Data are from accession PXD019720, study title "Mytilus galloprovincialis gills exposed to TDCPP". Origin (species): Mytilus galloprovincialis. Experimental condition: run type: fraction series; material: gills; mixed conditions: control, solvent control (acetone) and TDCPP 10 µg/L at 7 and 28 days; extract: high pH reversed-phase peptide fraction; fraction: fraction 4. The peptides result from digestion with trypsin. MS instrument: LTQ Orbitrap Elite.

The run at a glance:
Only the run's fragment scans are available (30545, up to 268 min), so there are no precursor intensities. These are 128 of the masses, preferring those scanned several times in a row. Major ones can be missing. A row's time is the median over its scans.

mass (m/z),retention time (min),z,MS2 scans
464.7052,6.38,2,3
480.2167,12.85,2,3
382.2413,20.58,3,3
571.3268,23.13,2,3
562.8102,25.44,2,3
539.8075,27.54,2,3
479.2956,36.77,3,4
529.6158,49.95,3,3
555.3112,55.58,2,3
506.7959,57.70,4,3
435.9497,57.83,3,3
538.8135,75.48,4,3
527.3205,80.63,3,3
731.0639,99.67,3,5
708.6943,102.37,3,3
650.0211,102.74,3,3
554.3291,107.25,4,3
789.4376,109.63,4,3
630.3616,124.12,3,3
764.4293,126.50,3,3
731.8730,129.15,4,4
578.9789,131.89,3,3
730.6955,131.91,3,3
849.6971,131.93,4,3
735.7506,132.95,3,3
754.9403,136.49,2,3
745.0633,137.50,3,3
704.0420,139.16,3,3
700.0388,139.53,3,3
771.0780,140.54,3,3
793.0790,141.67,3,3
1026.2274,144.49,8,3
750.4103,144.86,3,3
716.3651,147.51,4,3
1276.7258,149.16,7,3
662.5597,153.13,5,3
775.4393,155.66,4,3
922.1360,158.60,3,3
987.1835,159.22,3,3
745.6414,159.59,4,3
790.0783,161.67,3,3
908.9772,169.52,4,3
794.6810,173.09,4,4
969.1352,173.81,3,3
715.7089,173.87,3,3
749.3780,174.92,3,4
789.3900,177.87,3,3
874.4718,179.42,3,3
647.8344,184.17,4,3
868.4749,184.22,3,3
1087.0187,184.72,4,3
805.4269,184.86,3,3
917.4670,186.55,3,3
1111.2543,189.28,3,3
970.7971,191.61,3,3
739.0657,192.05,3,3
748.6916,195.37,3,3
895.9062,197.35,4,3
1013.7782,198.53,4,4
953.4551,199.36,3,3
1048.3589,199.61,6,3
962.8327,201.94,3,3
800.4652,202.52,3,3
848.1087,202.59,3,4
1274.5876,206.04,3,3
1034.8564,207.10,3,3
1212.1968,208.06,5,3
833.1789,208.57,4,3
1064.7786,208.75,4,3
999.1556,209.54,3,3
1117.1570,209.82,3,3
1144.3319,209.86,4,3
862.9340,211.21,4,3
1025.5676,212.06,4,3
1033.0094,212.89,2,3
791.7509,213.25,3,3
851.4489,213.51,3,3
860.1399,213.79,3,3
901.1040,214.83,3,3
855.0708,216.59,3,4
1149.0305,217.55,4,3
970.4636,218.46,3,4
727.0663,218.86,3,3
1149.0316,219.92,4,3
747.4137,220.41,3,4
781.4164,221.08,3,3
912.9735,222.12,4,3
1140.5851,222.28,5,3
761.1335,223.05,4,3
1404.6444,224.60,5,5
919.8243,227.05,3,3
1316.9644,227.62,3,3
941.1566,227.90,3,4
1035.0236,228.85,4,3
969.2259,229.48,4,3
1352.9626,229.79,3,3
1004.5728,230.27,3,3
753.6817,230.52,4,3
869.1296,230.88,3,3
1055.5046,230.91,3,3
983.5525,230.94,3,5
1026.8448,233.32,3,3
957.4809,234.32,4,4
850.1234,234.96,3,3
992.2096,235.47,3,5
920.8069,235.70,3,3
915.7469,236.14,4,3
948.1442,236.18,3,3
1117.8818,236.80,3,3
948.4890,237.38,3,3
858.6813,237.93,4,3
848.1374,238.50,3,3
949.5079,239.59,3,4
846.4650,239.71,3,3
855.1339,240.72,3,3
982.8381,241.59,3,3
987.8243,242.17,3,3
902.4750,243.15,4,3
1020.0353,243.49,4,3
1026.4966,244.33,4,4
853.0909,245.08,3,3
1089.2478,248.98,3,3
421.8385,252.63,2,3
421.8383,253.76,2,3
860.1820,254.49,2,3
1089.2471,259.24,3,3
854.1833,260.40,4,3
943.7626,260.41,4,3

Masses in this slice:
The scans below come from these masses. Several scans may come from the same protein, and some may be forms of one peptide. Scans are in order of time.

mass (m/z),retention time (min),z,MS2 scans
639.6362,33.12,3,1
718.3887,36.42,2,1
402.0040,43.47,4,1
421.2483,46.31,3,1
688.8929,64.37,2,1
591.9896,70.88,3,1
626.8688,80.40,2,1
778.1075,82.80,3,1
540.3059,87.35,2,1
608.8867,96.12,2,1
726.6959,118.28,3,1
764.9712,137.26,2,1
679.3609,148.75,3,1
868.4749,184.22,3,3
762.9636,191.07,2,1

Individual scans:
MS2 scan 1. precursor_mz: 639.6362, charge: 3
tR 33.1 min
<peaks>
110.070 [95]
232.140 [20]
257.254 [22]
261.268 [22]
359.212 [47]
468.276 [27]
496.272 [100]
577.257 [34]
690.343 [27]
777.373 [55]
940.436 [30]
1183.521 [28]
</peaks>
Candidates, best first: {"[+229.1629]-EHHTNEYSISEEGR": "confident"}
From: protein-glutamine gamma-glutamyltransferase (MGAL_10B019005, A0A8B6HHP6)
Peak annotations: 232.14 is y2; 577.26 is y5; 690.34 is y6; 777.37 is y7; 940.44 is y8; 1183.52 is y10; 359.21 is b1; 496.27 is b2; 468.28 is a2; 110.07 is H immonium

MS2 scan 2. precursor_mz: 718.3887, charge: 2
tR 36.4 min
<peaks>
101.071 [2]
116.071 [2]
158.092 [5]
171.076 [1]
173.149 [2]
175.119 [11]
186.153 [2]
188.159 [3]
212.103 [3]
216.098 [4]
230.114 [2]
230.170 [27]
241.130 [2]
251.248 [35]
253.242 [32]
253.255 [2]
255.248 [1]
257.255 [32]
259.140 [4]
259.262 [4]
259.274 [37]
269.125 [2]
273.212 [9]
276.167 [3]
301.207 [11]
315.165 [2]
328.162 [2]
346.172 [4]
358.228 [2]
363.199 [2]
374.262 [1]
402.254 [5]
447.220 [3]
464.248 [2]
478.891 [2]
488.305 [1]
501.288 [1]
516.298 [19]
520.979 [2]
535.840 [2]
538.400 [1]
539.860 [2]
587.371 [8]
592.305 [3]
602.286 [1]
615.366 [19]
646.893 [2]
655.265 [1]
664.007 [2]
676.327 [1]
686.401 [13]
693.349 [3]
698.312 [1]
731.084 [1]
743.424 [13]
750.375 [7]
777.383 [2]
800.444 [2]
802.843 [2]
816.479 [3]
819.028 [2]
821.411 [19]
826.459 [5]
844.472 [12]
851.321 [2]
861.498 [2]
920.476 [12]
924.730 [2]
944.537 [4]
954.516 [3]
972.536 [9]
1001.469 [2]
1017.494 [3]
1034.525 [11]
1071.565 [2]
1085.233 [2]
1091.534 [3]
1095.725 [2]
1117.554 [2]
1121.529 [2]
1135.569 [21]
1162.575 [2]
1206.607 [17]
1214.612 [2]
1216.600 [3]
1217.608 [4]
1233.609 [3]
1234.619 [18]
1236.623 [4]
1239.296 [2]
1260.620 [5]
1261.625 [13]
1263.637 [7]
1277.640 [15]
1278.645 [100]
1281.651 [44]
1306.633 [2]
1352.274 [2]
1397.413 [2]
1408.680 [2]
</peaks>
Candidates, best first: {"[+229.1629]-ATNVAGTQTSTR": "confident"}
From: Ig-like domain-containing protein (MGAL_10B015578, A0A8B6HCT8)
Peak annotations: 175.12 is y1; 276.17 is y2; 363.20 is y3; 464.25 is y4; 592.31 is y5; 693.35 is y6; 750.38 is y7; 821.41 is y8; 920.48 is y9; 1034.53 is y10; 1135.57 is y11; 301.21 is b1; 402.25 is b2; 516.30 is b3; 615.37 is b4; 686.40 is b5; 743.42 is b6; 844.47 is b7; 972.54 is b8; 158.09 is y1-NH3; 259.14 is y2-NH3; 346.17 is y3-NH3; 447.22 is y4-NH3; 676.33 is y6-NH3; 1017.49 is y10-NH3; 1117.55 is y11-H2O; 826.46 is b7-H2O; 954.52 is b8-H2O; 273.21 is a1; 374.26 is a2; 488.31 is a3; 587.37 is a4; 816.48 is a7; 944.54 is a8; 212.10 is int AGT-H2O; 230.11 is int AGT; 315.17 is int TNV; 101.07 is Q immonium; 230.17 is cleaved tag

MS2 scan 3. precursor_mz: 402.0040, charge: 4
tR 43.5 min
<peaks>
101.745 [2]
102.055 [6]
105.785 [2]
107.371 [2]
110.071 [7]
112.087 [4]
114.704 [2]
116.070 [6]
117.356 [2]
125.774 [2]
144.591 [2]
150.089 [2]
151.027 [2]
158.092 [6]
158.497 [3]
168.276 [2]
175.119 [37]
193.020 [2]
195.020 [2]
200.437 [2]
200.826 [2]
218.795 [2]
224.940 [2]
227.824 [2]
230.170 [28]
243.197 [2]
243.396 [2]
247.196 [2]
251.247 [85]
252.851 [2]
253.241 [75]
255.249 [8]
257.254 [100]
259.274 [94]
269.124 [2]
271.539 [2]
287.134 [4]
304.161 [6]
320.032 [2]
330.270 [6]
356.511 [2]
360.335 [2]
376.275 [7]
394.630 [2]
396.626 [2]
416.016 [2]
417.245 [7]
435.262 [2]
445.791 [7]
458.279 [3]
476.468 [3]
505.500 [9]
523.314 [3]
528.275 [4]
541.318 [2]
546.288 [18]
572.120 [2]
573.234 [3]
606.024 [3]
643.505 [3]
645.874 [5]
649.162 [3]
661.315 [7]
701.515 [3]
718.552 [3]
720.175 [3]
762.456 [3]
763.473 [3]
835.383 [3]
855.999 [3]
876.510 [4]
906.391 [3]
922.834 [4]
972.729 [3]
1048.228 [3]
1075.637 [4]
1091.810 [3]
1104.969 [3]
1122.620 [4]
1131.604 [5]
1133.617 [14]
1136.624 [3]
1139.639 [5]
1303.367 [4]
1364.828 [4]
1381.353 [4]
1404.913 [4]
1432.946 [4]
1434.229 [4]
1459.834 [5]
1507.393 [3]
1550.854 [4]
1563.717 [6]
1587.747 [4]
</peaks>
Candidates, best first: {"[+229.1629]-K[+229.1629]K[+229.1629]DELER": "fairly confident"}
From: Small subunit ribosomal protein S5e (MGAL_10B090487, A0A8B6CES0)
Peak annotations: 175.12 is y1; 304.16 is y2; 417.25 is y3; 546.29 is y4; 661.32 is y5; 158.09 is y1-NH3; 287.13 is y2-NH3; 528.28 is y4-H2O; 102.06 is E immonium; 112.09 is R-NH3 immonium; 230.17 is cleaved tag

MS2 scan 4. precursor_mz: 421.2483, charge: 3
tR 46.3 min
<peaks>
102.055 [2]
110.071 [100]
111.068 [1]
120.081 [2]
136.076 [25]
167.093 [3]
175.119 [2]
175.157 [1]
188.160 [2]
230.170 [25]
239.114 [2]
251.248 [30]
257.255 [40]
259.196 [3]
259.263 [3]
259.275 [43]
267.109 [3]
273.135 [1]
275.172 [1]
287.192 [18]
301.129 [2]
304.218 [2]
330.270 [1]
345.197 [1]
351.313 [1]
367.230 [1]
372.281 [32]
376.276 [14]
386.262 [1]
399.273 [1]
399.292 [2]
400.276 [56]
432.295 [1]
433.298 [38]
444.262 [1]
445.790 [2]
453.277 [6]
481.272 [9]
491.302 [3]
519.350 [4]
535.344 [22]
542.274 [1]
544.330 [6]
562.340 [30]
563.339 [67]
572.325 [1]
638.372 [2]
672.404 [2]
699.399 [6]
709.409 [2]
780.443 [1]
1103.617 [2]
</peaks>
Candidates, best first: {"[+229.1629]-GIYHEGK[+229.1629]": "confident"}
From: protein-glutamine gamma-glutamyltransferase (MGAL_10B019005, A0A8B6HHP6)
Peak annotations: 376.28 is y1; 433.30 is y2; 562.34 is y3; 699.40 is y4; 287.19 is b1; 400.28 is b2; 563.34 is b3; 544.33 is y3-H2O; 259.20 is a1; 372.28 is a2; 535.34 is a3; 239.11 is int HE-CO; 267.11 is int HE; 273.14 is int YH-CO; 301.13 is int YH; 102.06 is E immonium; 110.07 is H immonium; 136.08 is Y immonium; 230.17 is cleaved tag

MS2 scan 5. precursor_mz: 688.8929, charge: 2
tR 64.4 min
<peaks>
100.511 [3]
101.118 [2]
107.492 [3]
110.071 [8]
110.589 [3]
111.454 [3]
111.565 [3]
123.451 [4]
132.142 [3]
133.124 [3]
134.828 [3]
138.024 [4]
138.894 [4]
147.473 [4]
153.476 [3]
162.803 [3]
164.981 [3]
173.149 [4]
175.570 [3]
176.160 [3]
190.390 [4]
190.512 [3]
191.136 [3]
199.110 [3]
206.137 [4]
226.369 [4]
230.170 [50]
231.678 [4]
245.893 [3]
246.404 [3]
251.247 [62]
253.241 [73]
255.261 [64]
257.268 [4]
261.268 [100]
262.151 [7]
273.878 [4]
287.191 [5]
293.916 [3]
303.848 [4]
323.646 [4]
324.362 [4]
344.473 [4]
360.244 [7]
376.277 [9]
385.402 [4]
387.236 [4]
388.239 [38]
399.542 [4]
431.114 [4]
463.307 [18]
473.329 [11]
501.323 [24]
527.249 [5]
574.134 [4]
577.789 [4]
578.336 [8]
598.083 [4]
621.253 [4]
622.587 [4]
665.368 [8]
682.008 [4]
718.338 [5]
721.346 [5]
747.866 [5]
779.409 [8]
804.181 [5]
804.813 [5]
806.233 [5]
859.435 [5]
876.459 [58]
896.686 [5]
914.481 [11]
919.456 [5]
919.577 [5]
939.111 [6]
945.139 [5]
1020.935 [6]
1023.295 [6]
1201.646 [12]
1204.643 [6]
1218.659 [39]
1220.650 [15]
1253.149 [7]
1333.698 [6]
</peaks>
Candidates, best first: {"[+229.1629]-GTLPNSDSK[+229.1629]": "confident"}
From: Gamma-glutamyltranspeptidase / glutathione hydrolase (MGAL_10B050111, A0A8B6HFL9)
Peak annotations: 376.28 is y1; 463.31 is y2; 578.34 is y3; 665.37 is y4; 779.41 is y5; 876.46 is y6; 287.19 is b1; 388.24 is b2; 501.32 is b3; 914.48 is b7; 859.44 is y6-NH3; 360.24 is a2; 473.33 is a3; 230.17 is cleaved tag

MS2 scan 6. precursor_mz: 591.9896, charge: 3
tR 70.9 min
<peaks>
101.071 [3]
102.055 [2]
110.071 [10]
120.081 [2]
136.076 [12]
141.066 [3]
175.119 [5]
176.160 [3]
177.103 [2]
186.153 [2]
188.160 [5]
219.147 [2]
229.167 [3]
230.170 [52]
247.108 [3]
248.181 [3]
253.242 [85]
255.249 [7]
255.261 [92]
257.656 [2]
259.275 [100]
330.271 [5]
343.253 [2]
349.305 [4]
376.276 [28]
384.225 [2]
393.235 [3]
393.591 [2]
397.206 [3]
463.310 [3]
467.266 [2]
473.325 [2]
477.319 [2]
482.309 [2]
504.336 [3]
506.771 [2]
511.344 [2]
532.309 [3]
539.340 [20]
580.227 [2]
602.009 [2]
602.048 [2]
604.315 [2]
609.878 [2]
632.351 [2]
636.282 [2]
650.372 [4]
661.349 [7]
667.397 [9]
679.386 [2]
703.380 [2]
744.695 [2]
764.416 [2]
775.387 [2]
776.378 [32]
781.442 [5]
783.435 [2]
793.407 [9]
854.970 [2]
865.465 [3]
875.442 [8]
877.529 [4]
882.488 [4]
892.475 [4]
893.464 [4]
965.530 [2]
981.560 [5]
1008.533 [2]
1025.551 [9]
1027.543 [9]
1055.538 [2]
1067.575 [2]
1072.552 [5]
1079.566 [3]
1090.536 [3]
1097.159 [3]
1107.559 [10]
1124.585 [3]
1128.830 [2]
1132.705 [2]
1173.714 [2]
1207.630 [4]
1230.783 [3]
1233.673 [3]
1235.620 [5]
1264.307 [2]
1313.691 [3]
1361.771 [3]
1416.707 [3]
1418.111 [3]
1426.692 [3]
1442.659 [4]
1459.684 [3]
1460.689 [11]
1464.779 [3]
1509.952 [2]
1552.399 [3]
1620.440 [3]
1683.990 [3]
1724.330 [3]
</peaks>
Candidates, best first: {"[+229.1629]-YREDVTNQYK[+229.1629]": "confident"}
From: protein-glutamine gamma-glutamyltransferase (MGAL_10B019005, A0A8B6HHP6)
Peak annotations: 376.28 is y1; 539.34 is y2; 667.40 is y3; 781.44 is y4; 882.49 is y5; 981.56 is y6; 393.24 is b1; 793.41 is b4; 397.21 is b4^2+; 892.48 is b5; 1107.56 is b7; 1235.62 is b8; 764.42 is y4-NH3; 865.47 is y5-NH3; 1079.57 is y7-NH3; 1207.63 is y8-H2O; 604.32 is y8-H2O^2+; 532.31 is b2-NH3; 661.35 is b3-NH3; 775.39 is b4-H2O; 776.38 is b4-NH3; 875.44 is b5-NH3; 1090.54 is b7-NH3; 101.07 is Q immonium; 102.06 is E immonium; 136.08 is Y immonium; 230.17 is cleaved tag

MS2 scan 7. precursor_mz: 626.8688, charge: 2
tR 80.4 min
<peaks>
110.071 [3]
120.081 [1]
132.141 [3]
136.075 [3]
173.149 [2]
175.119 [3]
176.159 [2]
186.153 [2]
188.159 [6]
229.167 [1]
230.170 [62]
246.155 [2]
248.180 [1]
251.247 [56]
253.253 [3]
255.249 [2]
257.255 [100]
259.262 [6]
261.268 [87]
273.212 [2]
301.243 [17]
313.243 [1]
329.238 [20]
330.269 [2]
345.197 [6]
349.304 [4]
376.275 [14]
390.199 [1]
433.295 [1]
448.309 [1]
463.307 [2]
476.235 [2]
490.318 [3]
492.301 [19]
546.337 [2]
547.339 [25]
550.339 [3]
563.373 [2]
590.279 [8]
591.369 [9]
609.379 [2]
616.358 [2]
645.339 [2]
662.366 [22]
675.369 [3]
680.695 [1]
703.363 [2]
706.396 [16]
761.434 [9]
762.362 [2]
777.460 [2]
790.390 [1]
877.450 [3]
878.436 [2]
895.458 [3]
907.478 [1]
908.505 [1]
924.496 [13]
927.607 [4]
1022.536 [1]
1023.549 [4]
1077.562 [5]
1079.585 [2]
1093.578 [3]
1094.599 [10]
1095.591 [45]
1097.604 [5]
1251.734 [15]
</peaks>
Candidates, best first: {"[+229.1629]-VYVDGGGK[+229.1629]": "confident"}
From: Uncharacterized protein (MGAL_10B051089, A0A8B6C316)
Peak annotations: 376.28 is y1; 433.30 is y2; 490.32 is y3; 547.34 is y4; 662.37 is y5; 761.43 is y6; 924.50 is y7; 329.24 is b1; 492.30 is b2; 591.37 is b3; 706.40 is b4; 645.34 is y5-NH3; 907.48 is y7-NH3; 301.24 is a1; 563.37 is a3; 136.08 is Y immonium; 230.17 is cleaved tag

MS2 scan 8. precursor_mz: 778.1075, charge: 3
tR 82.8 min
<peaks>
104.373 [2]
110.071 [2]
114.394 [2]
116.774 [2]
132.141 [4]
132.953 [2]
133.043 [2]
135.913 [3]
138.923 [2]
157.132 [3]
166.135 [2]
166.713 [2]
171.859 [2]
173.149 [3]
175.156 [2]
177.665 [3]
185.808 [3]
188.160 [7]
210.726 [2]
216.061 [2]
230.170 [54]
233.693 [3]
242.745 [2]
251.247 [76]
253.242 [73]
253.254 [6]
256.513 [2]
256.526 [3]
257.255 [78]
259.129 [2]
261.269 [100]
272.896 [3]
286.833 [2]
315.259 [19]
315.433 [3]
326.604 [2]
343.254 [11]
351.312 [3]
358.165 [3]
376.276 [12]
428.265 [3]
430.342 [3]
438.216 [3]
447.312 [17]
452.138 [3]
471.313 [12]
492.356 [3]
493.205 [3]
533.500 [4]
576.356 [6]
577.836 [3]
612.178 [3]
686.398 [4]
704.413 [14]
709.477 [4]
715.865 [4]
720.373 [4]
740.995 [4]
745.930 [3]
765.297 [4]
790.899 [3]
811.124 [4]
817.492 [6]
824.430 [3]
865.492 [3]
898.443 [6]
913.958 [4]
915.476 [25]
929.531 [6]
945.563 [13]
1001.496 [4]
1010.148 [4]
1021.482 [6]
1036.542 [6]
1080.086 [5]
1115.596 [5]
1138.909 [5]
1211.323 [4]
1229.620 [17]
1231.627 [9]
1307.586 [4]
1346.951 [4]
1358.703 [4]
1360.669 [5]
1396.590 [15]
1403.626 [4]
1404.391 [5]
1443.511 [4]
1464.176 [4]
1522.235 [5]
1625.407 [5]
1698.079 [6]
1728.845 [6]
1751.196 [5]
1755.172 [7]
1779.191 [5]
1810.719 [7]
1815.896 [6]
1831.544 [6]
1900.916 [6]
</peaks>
Candidates, best first: {"[+229.1629]-IQSQNDK[+229.1629]DQLQEAK[+229.1629]": "confident"}
From: leucine--tRNA ligase (MGAL_10B060990, A0A8B6HAP3)
Peak annotations: 376.28 is y1; 447.31 is y2; 576.36 is y3; 704.41 is y4; 817.49 is y5; 945.56 is y6; 343.25 is b1; 471.31 is b2; 686.40 is b4; 915.48 is b6; 898.44 is b6-NH3; 315.26 is a1; 230.17 is cleaved tag

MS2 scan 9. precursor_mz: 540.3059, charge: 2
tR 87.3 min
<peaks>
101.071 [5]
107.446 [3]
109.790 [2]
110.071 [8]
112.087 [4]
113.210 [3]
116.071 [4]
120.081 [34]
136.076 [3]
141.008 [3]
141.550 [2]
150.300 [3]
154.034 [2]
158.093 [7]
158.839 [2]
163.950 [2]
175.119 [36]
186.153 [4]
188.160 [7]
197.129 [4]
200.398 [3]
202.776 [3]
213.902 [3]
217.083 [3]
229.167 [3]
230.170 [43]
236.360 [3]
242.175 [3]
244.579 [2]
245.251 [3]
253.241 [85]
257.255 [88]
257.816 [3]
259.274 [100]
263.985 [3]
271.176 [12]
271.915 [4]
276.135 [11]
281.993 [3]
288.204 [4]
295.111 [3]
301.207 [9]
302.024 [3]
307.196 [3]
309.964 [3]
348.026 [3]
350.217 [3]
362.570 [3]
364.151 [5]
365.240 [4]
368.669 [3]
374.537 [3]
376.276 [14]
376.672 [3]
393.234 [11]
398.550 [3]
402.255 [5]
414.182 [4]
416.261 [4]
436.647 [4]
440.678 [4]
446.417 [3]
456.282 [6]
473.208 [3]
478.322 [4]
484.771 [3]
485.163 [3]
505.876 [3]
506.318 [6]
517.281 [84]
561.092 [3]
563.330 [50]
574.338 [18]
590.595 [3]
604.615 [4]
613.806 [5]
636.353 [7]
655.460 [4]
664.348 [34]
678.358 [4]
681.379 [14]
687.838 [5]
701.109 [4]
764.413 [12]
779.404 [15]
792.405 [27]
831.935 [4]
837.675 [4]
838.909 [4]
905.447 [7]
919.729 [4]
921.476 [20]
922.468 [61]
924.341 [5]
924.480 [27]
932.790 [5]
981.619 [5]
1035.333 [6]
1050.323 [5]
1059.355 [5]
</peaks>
Candidates, best first: {"[+229.1629]-ATDFQIR": "confident"}
From: C2 domain-containing protein (MGAL_10B020793, A0A8B6DMF0)
Peak annotations: 175.12 is y1; 288.20 is y2; 416.26 is y3; 563.33 is y4; 678.36 is y5; 779.40 is y6; 301.21 is b1; 402.26 is b2; 517.28 is b3; 664.35 is b4; 792.41 is b5; 158.09 is y1-NH3; 271.18 is y2-NH3; 636.35 is a4; 764.41 is a5; 364.15 is int TDF; 101.07 is Q immonium; 112.09 is R-NH3 immonium; 120.08 is F immonium; 230.17 is cleaved tag

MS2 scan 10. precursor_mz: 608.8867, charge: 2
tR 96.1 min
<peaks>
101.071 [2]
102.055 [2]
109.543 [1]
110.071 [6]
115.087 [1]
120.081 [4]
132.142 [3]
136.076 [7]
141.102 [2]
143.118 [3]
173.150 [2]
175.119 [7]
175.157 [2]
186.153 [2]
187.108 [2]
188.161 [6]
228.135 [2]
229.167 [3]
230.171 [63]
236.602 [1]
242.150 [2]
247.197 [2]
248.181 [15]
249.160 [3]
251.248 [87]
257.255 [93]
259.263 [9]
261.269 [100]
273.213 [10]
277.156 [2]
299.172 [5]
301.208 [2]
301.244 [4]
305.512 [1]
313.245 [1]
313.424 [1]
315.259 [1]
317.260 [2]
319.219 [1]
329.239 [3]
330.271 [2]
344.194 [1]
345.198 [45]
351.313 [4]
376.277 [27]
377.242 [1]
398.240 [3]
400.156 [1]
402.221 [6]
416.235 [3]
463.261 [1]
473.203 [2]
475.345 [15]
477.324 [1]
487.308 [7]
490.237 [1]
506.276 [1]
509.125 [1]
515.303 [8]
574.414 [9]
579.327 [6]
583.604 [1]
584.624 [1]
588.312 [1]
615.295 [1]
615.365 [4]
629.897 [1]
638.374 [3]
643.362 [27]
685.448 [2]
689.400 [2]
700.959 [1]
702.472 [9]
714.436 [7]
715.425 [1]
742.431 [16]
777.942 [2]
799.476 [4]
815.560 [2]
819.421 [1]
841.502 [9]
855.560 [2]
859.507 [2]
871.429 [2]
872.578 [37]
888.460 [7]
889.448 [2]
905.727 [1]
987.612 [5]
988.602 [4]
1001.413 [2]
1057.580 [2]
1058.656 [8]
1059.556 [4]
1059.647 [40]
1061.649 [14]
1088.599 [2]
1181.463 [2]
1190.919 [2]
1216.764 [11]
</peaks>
Candidates, best first: {"[+229.1629]-N[+0.9840]GIQVVK[+229.1629]": "confident"}
From: D-3-phosphoglycerate dehydrogenase (MGAL_10B088434, A0A8B6CAF7)
Peak annotations: 376.28 is y1; 475.35 is y2; 574.41 is y3; 702.47 is y4; 815.56 is y5; 872.58 is y6; 345.20 is b1; 402.22 is b2; 515.30 is b3; 643.36 is b4; 742.43 is b5; 841.50 is b6; 685.45 is y4-NH3; 855.56 is y6-NH3; 487.31 is a3; 615.37 is a4; 714.44 is a5; 1216.76 is p; 299.17 is int GIQ; 398.24 is int GIQV; 101.07 is Q immonium; 230.17 is cleaved tag

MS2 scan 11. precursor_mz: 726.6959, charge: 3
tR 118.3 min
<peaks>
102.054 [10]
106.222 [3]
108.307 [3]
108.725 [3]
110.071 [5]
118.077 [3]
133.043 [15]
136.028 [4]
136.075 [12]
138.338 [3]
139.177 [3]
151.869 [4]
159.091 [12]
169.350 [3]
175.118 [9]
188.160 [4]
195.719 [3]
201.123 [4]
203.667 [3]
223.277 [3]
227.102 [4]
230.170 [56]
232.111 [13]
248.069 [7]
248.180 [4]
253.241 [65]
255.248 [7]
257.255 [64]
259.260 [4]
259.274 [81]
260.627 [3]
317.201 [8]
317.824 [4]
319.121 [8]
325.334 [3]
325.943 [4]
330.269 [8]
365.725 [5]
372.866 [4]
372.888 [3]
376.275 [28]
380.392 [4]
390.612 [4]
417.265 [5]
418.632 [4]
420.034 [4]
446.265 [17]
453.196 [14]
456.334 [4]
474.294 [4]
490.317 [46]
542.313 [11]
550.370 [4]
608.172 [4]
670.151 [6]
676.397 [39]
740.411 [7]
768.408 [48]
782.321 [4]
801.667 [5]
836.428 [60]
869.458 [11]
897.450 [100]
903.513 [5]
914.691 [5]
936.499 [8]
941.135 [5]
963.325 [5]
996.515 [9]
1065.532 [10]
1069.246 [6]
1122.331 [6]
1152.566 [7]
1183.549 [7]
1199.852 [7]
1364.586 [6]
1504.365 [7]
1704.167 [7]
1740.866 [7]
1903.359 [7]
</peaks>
Candidates, best first: {"[+229.1629]-SQPPEEVSC[+57.0215]VC[+57.0215]WNK[+229.1629]": "confident"}
From: Protein transport protein Sec31A (MGAL_10B003759, A0A8B6DRZ8)
Peak annotations: 376.28 is y1; 490.32 is y2; 676.40 is y3; 836.43 is y4; 317.20 is b1; 542.31 is b3; 768.41 is b5; 897.45 is b6; 996.52 is b7; 1065.53 is b8-H2O; 417.27 is a2; 740.41 is a5; 869.46 is a6; 453.20 is int PPEE; 102.05 is E immonium; 133.04 is C(cam) immonium; 159.09 is W immonium; 230.17 is cleaved tag

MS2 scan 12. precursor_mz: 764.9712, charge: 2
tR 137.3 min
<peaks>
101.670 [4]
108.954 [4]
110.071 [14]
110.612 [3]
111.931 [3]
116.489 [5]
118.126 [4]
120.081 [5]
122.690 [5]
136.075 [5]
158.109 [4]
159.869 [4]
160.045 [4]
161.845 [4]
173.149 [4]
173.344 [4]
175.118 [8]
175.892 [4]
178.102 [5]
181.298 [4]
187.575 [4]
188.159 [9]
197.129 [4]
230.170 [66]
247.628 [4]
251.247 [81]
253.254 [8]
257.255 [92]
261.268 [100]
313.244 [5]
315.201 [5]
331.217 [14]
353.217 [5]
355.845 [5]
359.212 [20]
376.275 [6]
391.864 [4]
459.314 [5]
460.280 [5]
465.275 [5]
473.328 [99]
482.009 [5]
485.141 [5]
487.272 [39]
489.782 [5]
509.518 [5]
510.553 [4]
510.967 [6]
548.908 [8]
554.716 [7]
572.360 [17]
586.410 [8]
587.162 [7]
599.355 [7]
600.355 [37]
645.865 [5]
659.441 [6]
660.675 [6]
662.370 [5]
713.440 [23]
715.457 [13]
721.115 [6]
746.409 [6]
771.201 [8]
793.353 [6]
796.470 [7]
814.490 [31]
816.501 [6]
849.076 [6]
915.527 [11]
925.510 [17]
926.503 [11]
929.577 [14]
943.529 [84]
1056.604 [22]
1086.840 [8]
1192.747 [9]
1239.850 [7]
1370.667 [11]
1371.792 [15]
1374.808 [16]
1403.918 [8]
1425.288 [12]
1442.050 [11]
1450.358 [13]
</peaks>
Candidates, best first: {"[+229.1629]-EQLLTEIPK[+229.1629]": "confident"}
From: D-3-phosphoglycerate dehydrogenase (MGAL_10B088434, A0A8B6CAF7)
Peak annotations: 376.28 is y1; 473.33 is y2; 586.41 is y3; 715.46 is y4; 816.50 is y5; 929.58 is y6; 359.21 is b1; 487.27 is b2; 600.36 is b3; 713.44 is b4; 814.49 is b5; 943.53 is b6; 1056.60 is b7; 796.47 is b5-H2O; 925.51 is b6-H2O; 926.50 is b6-NH3; 331.22 is a1; 572.36 is a3; 230.17 is cleaved tag

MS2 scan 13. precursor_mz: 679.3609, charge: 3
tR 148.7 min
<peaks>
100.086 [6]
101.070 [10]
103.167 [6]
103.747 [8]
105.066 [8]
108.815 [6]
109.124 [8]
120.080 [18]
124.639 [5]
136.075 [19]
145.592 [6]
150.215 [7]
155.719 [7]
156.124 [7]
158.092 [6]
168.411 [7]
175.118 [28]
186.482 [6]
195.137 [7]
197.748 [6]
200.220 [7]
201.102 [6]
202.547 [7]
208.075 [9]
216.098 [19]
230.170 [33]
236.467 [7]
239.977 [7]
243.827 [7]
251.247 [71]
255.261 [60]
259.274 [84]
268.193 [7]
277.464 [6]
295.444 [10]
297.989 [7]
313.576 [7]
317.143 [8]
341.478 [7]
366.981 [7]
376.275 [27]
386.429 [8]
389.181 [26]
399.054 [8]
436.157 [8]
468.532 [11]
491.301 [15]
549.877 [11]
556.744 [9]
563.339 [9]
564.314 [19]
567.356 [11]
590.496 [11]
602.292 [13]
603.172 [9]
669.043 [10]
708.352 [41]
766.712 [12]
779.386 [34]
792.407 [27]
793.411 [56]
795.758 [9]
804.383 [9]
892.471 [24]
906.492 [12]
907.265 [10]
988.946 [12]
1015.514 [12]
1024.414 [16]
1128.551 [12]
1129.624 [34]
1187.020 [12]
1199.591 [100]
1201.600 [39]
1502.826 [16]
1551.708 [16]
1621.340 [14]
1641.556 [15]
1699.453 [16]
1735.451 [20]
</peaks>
Candidates, best first: {"SQTPYQVNLLLAGC[+57.0215]DK[+229.1629]": "fairly confident"}
From: Proteasome subunit beta (MGAL_10B071292, A0A8B6CK07)
Peak annotations: 376.28 is y1; 491.30 is y2; 708.35 is y4; 779.39 is y5; 892.47 is y6; 216.10 is b2; 317.14 is b3; 804.38 is b7; 101.07 is Q immonium; 136.08 is Y immonium; 230.17 is cleaved tag

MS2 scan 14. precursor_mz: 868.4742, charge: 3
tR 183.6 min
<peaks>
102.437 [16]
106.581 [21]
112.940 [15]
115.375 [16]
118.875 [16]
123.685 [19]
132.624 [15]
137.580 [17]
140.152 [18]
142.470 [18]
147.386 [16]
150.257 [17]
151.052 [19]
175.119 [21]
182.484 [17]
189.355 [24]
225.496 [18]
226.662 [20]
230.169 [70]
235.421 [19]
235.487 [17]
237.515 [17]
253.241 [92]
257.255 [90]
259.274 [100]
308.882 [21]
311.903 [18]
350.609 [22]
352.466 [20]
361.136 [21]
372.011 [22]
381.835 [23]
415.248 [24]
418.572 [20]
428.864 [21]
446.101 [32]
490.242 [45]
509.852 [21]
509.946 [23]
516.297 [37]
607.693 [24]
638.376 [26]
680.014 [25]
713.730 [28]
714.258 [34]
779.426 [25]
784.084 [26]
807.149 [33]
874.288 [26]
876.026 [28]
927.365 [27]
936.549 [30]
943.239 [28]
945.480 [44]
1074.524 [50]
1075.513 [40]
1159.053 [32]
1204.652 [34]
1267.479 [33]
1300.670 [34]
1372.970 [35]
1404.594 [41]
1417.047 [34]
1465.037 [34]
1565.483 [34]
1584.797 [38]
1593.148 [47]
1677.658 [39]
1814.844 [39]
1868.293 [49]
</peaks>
Candidates, best first: {"[+229.1629]-GQTLGGSDELLVEIK[+229.1629]DWER": "fairly confident"}
From: C2 domain-containing protein (MGAL_10B020793, A0A8B6DMF0)
Peak annotations: 175.12 is y1; 490.24 is y3; 1204.65 is y7; 415.25 is b2; 516.30 is b3; 945.48 is b8; 1074.52 is b9; 230.17 is cleaved tag

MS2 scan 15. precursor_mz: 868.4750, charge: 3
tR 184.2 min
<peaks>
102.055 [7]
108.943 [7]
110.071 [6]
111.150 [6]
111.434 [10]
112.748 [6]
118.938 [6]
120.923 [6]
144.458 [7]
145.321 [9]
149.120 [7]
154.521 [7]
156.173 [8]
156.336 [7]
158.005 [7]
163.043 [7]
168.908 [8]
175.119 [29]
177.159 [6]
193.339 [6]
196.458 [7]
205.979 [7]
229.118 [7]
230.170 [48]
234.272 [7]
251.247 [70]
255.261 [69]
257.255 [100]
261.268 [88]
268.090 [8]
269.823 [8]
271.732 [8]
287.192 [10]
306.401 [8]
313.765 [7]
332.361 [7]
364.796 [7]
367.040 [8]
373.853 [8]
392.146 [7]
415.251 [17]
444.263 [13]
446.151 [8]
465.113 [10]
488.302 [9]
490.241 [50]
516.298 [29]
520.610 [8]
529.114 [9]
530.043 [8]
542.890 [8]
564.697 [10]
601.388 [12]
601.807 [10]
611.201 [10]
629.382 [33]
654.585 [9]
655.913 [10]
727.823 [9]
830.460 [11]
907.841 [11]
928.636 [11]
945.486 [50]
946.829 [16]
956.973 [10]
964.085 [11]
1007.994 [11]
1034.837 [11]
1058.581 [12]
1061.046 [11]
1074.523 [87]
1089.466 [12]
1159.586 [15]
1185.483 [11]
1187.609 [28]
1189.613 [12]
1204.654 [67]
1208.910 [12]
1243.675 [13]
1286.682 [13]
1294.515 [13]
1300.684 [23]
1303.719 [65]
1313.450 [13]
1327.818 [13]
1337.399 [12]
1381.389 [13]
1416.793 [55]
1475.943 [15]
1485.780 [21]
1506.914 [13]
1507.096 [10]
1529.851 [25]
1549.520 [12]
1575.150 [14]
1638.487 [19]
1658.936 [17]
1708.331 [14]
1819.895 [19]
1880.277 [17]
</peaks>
Same precursor as scan 14. Shared peaks include that scan's b2, b3, b8, b9, y1, y3 and y7.
Candidates, best first: {"[+229.1629]-GQTLGGSDELLVEIK[+229.1629]DWER": "confident"}
From: C2 domain-containing protein (MGAL_10B020793, A0A8B6DMF0)
Peak annotations: 175.12 is y1; 490.24 is y3; 1204.65 is y7; 1303.72 is y8; 1416.79 is y9; 1658.94 is y11; 287.19 is b1; 415.25 is b2; 516.30 is b3; 629.38 is b4; 830.46 is b7; 945.49 is b8; 1074.52 is b9; 1187.61 is b10; 1300.68 is b11; 1058.58 is y6-NH3; 1286.68 is y8-NH3; 488.30 is a3; 601.39 is a4; 102.06 is E immonium; 230.17 is cleaved tag

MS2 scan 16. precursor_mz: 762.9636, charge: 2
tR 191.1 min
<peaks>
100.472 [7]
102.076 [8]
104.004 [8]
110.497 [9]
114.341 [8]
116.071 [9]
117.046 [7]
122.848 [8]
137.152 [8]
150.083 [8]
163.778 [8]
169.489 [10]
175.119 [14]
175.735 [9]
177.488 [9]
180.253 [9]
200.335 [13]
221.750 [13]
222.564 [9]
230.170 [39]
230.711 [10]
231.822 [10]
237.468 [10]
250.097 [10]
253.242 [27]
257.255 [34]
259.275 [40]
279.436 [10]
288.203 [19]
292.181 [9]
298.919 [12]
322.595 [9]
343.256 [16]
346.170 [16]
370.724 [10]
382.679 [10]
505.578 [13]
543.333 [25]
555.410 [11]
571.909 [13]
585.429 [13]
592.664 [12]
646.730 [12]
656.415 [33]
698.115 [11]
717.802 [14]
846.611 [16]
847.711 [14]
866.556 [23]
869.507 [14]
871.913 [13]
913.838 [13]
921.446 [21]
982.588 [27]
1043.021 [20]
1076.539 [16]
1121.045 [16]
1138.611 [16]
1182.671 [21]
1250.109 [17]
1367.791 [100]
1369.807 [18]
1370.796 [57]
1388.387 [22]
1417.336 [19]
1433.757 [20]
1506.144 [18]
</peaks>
Candidates, best first: {"[+229.1629]-IAELPLIEELR": "confident"}
From: DNA replication licensing factor MCM2 (MGAL_10B053818, A0A8B6EC17)
Peak annotations: 175.12 is y1; 288.20 is y2; 869.51 is y7; 982.59 is y8; 1182.67 is y10; 343.26 is b1; 543.33 is b3; 656.42 is b4; 866.56 is b6; 230.17 is cleaved tag

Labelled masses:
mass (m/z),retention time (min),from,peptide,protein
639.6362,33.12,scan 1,[+229.1629]-EHHTNEYSISEEGR,protein-glutamine gamma-glutamyltransferase (A0A8B6HHP6)
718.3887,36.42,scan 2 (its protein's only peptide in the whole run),[+229.1629]-ATNVAGTQTSTR,Ig-like domain-containing protein (A0A8B6HCT8) (rests on one peptide)
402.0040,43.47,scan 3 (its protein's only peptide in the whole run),[+229.1629]-K[+229.1629]K[+229.1629]DELER,Small subunit ribosomal protein S5e (A0A8B6CES0) (rests on one peptide)
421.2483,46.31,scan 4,[+229.1629]-GIYHEGK[+229.1629],protein-glutamine gamma-glutamyltransferase (A0A8B6HHP6)
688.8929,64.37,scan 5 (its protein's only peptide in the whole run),[+229.1629]-GTLPNSDSK[+229.1629],Gamma-glutamyltranspeptidase / glutathione hydrolase (A0A8B6HFL9) (rests on one peptide)
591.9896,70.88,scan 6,[+229.1629]-YREDVTNQYK[+229.1629],protein-glutamine gamma-glutamyltransferase (A0A8B6HHP6)
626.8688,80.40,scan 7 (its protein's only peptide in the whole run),[+229.1629]-VYVDGGGK[+229.1629],Uncharacterized protein (A0A8B6C316) (rests on one peptide)
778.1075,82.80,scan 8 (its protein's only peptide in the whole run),[+229.1629]-IQSQNDK[+229.1629]DQLQEAK[+229.1629],leucine--tRNA ligase (A0A8B6HAP3) (rests on one peptide)
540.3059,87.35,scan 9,[+229.1629]-ATDFQIR,C2 domain-containing protein (A0A8B6DMF0)
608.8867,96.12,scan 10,[+229.1629]-N[+0.9840]GIQVVK[+229.1629],D-3-phosphoglycerate dehydrogenase (A0A8B6CAF7)
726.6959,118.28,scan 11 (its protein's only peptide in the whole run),[+229.1629]-SQPPEEVSC[+57.0215]VC[+57.0215]WNK[+229.1629],Protein transport protein Sec31A (A0A8B6DRZ8) (rests on one peptide)
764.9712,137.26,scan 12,[+229.1629]-EQLLTEIPK[+229.1629],D-3-phosphoglycerate dehydrogenase (A0A8B6CAF7)
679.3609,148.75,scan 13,SQTPYQVNLLLAGC[+57.0215]DK[+229.1629],Proteasome subunit beta (A0A8B6CK07)
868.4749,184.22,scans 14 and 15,[+229.1629]-GQTLGGSDELLVEIK[+229.1629]DWER,C2 domain-containing protein (A0A8B6DMF0)
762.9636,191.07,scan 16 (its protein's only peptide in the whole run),[+229.1629]-IAELPLIEELR,DNA replication licensing factor MCM2 (A0A8B6EC17) (rests on one peptide)

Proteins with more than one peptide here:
- Scans 1, 4 and 6: 3 peptides of protein-glutamine gamma-glutamyltransferase (MGAL_10B019005, A0A8B6HHP6). These scans cover residues 87-100, 515-524 and 547-553 of its 768 residues.
- Scans 9, 14 and 15: 2 peptides of C2 domain-containing protein (MGAL_10B020793, A0A8B6DMF0). These scans cover residues 59-77 and 209-215 of its 1036 residues.
- Scans 10 and 12: 2 peptides of D-3-phosphoglycerate dehydrogenase (MGAL_10B088434, A0A8B6CAF7). These scans cover residues 25-31 and 38-46 of its 569 residues.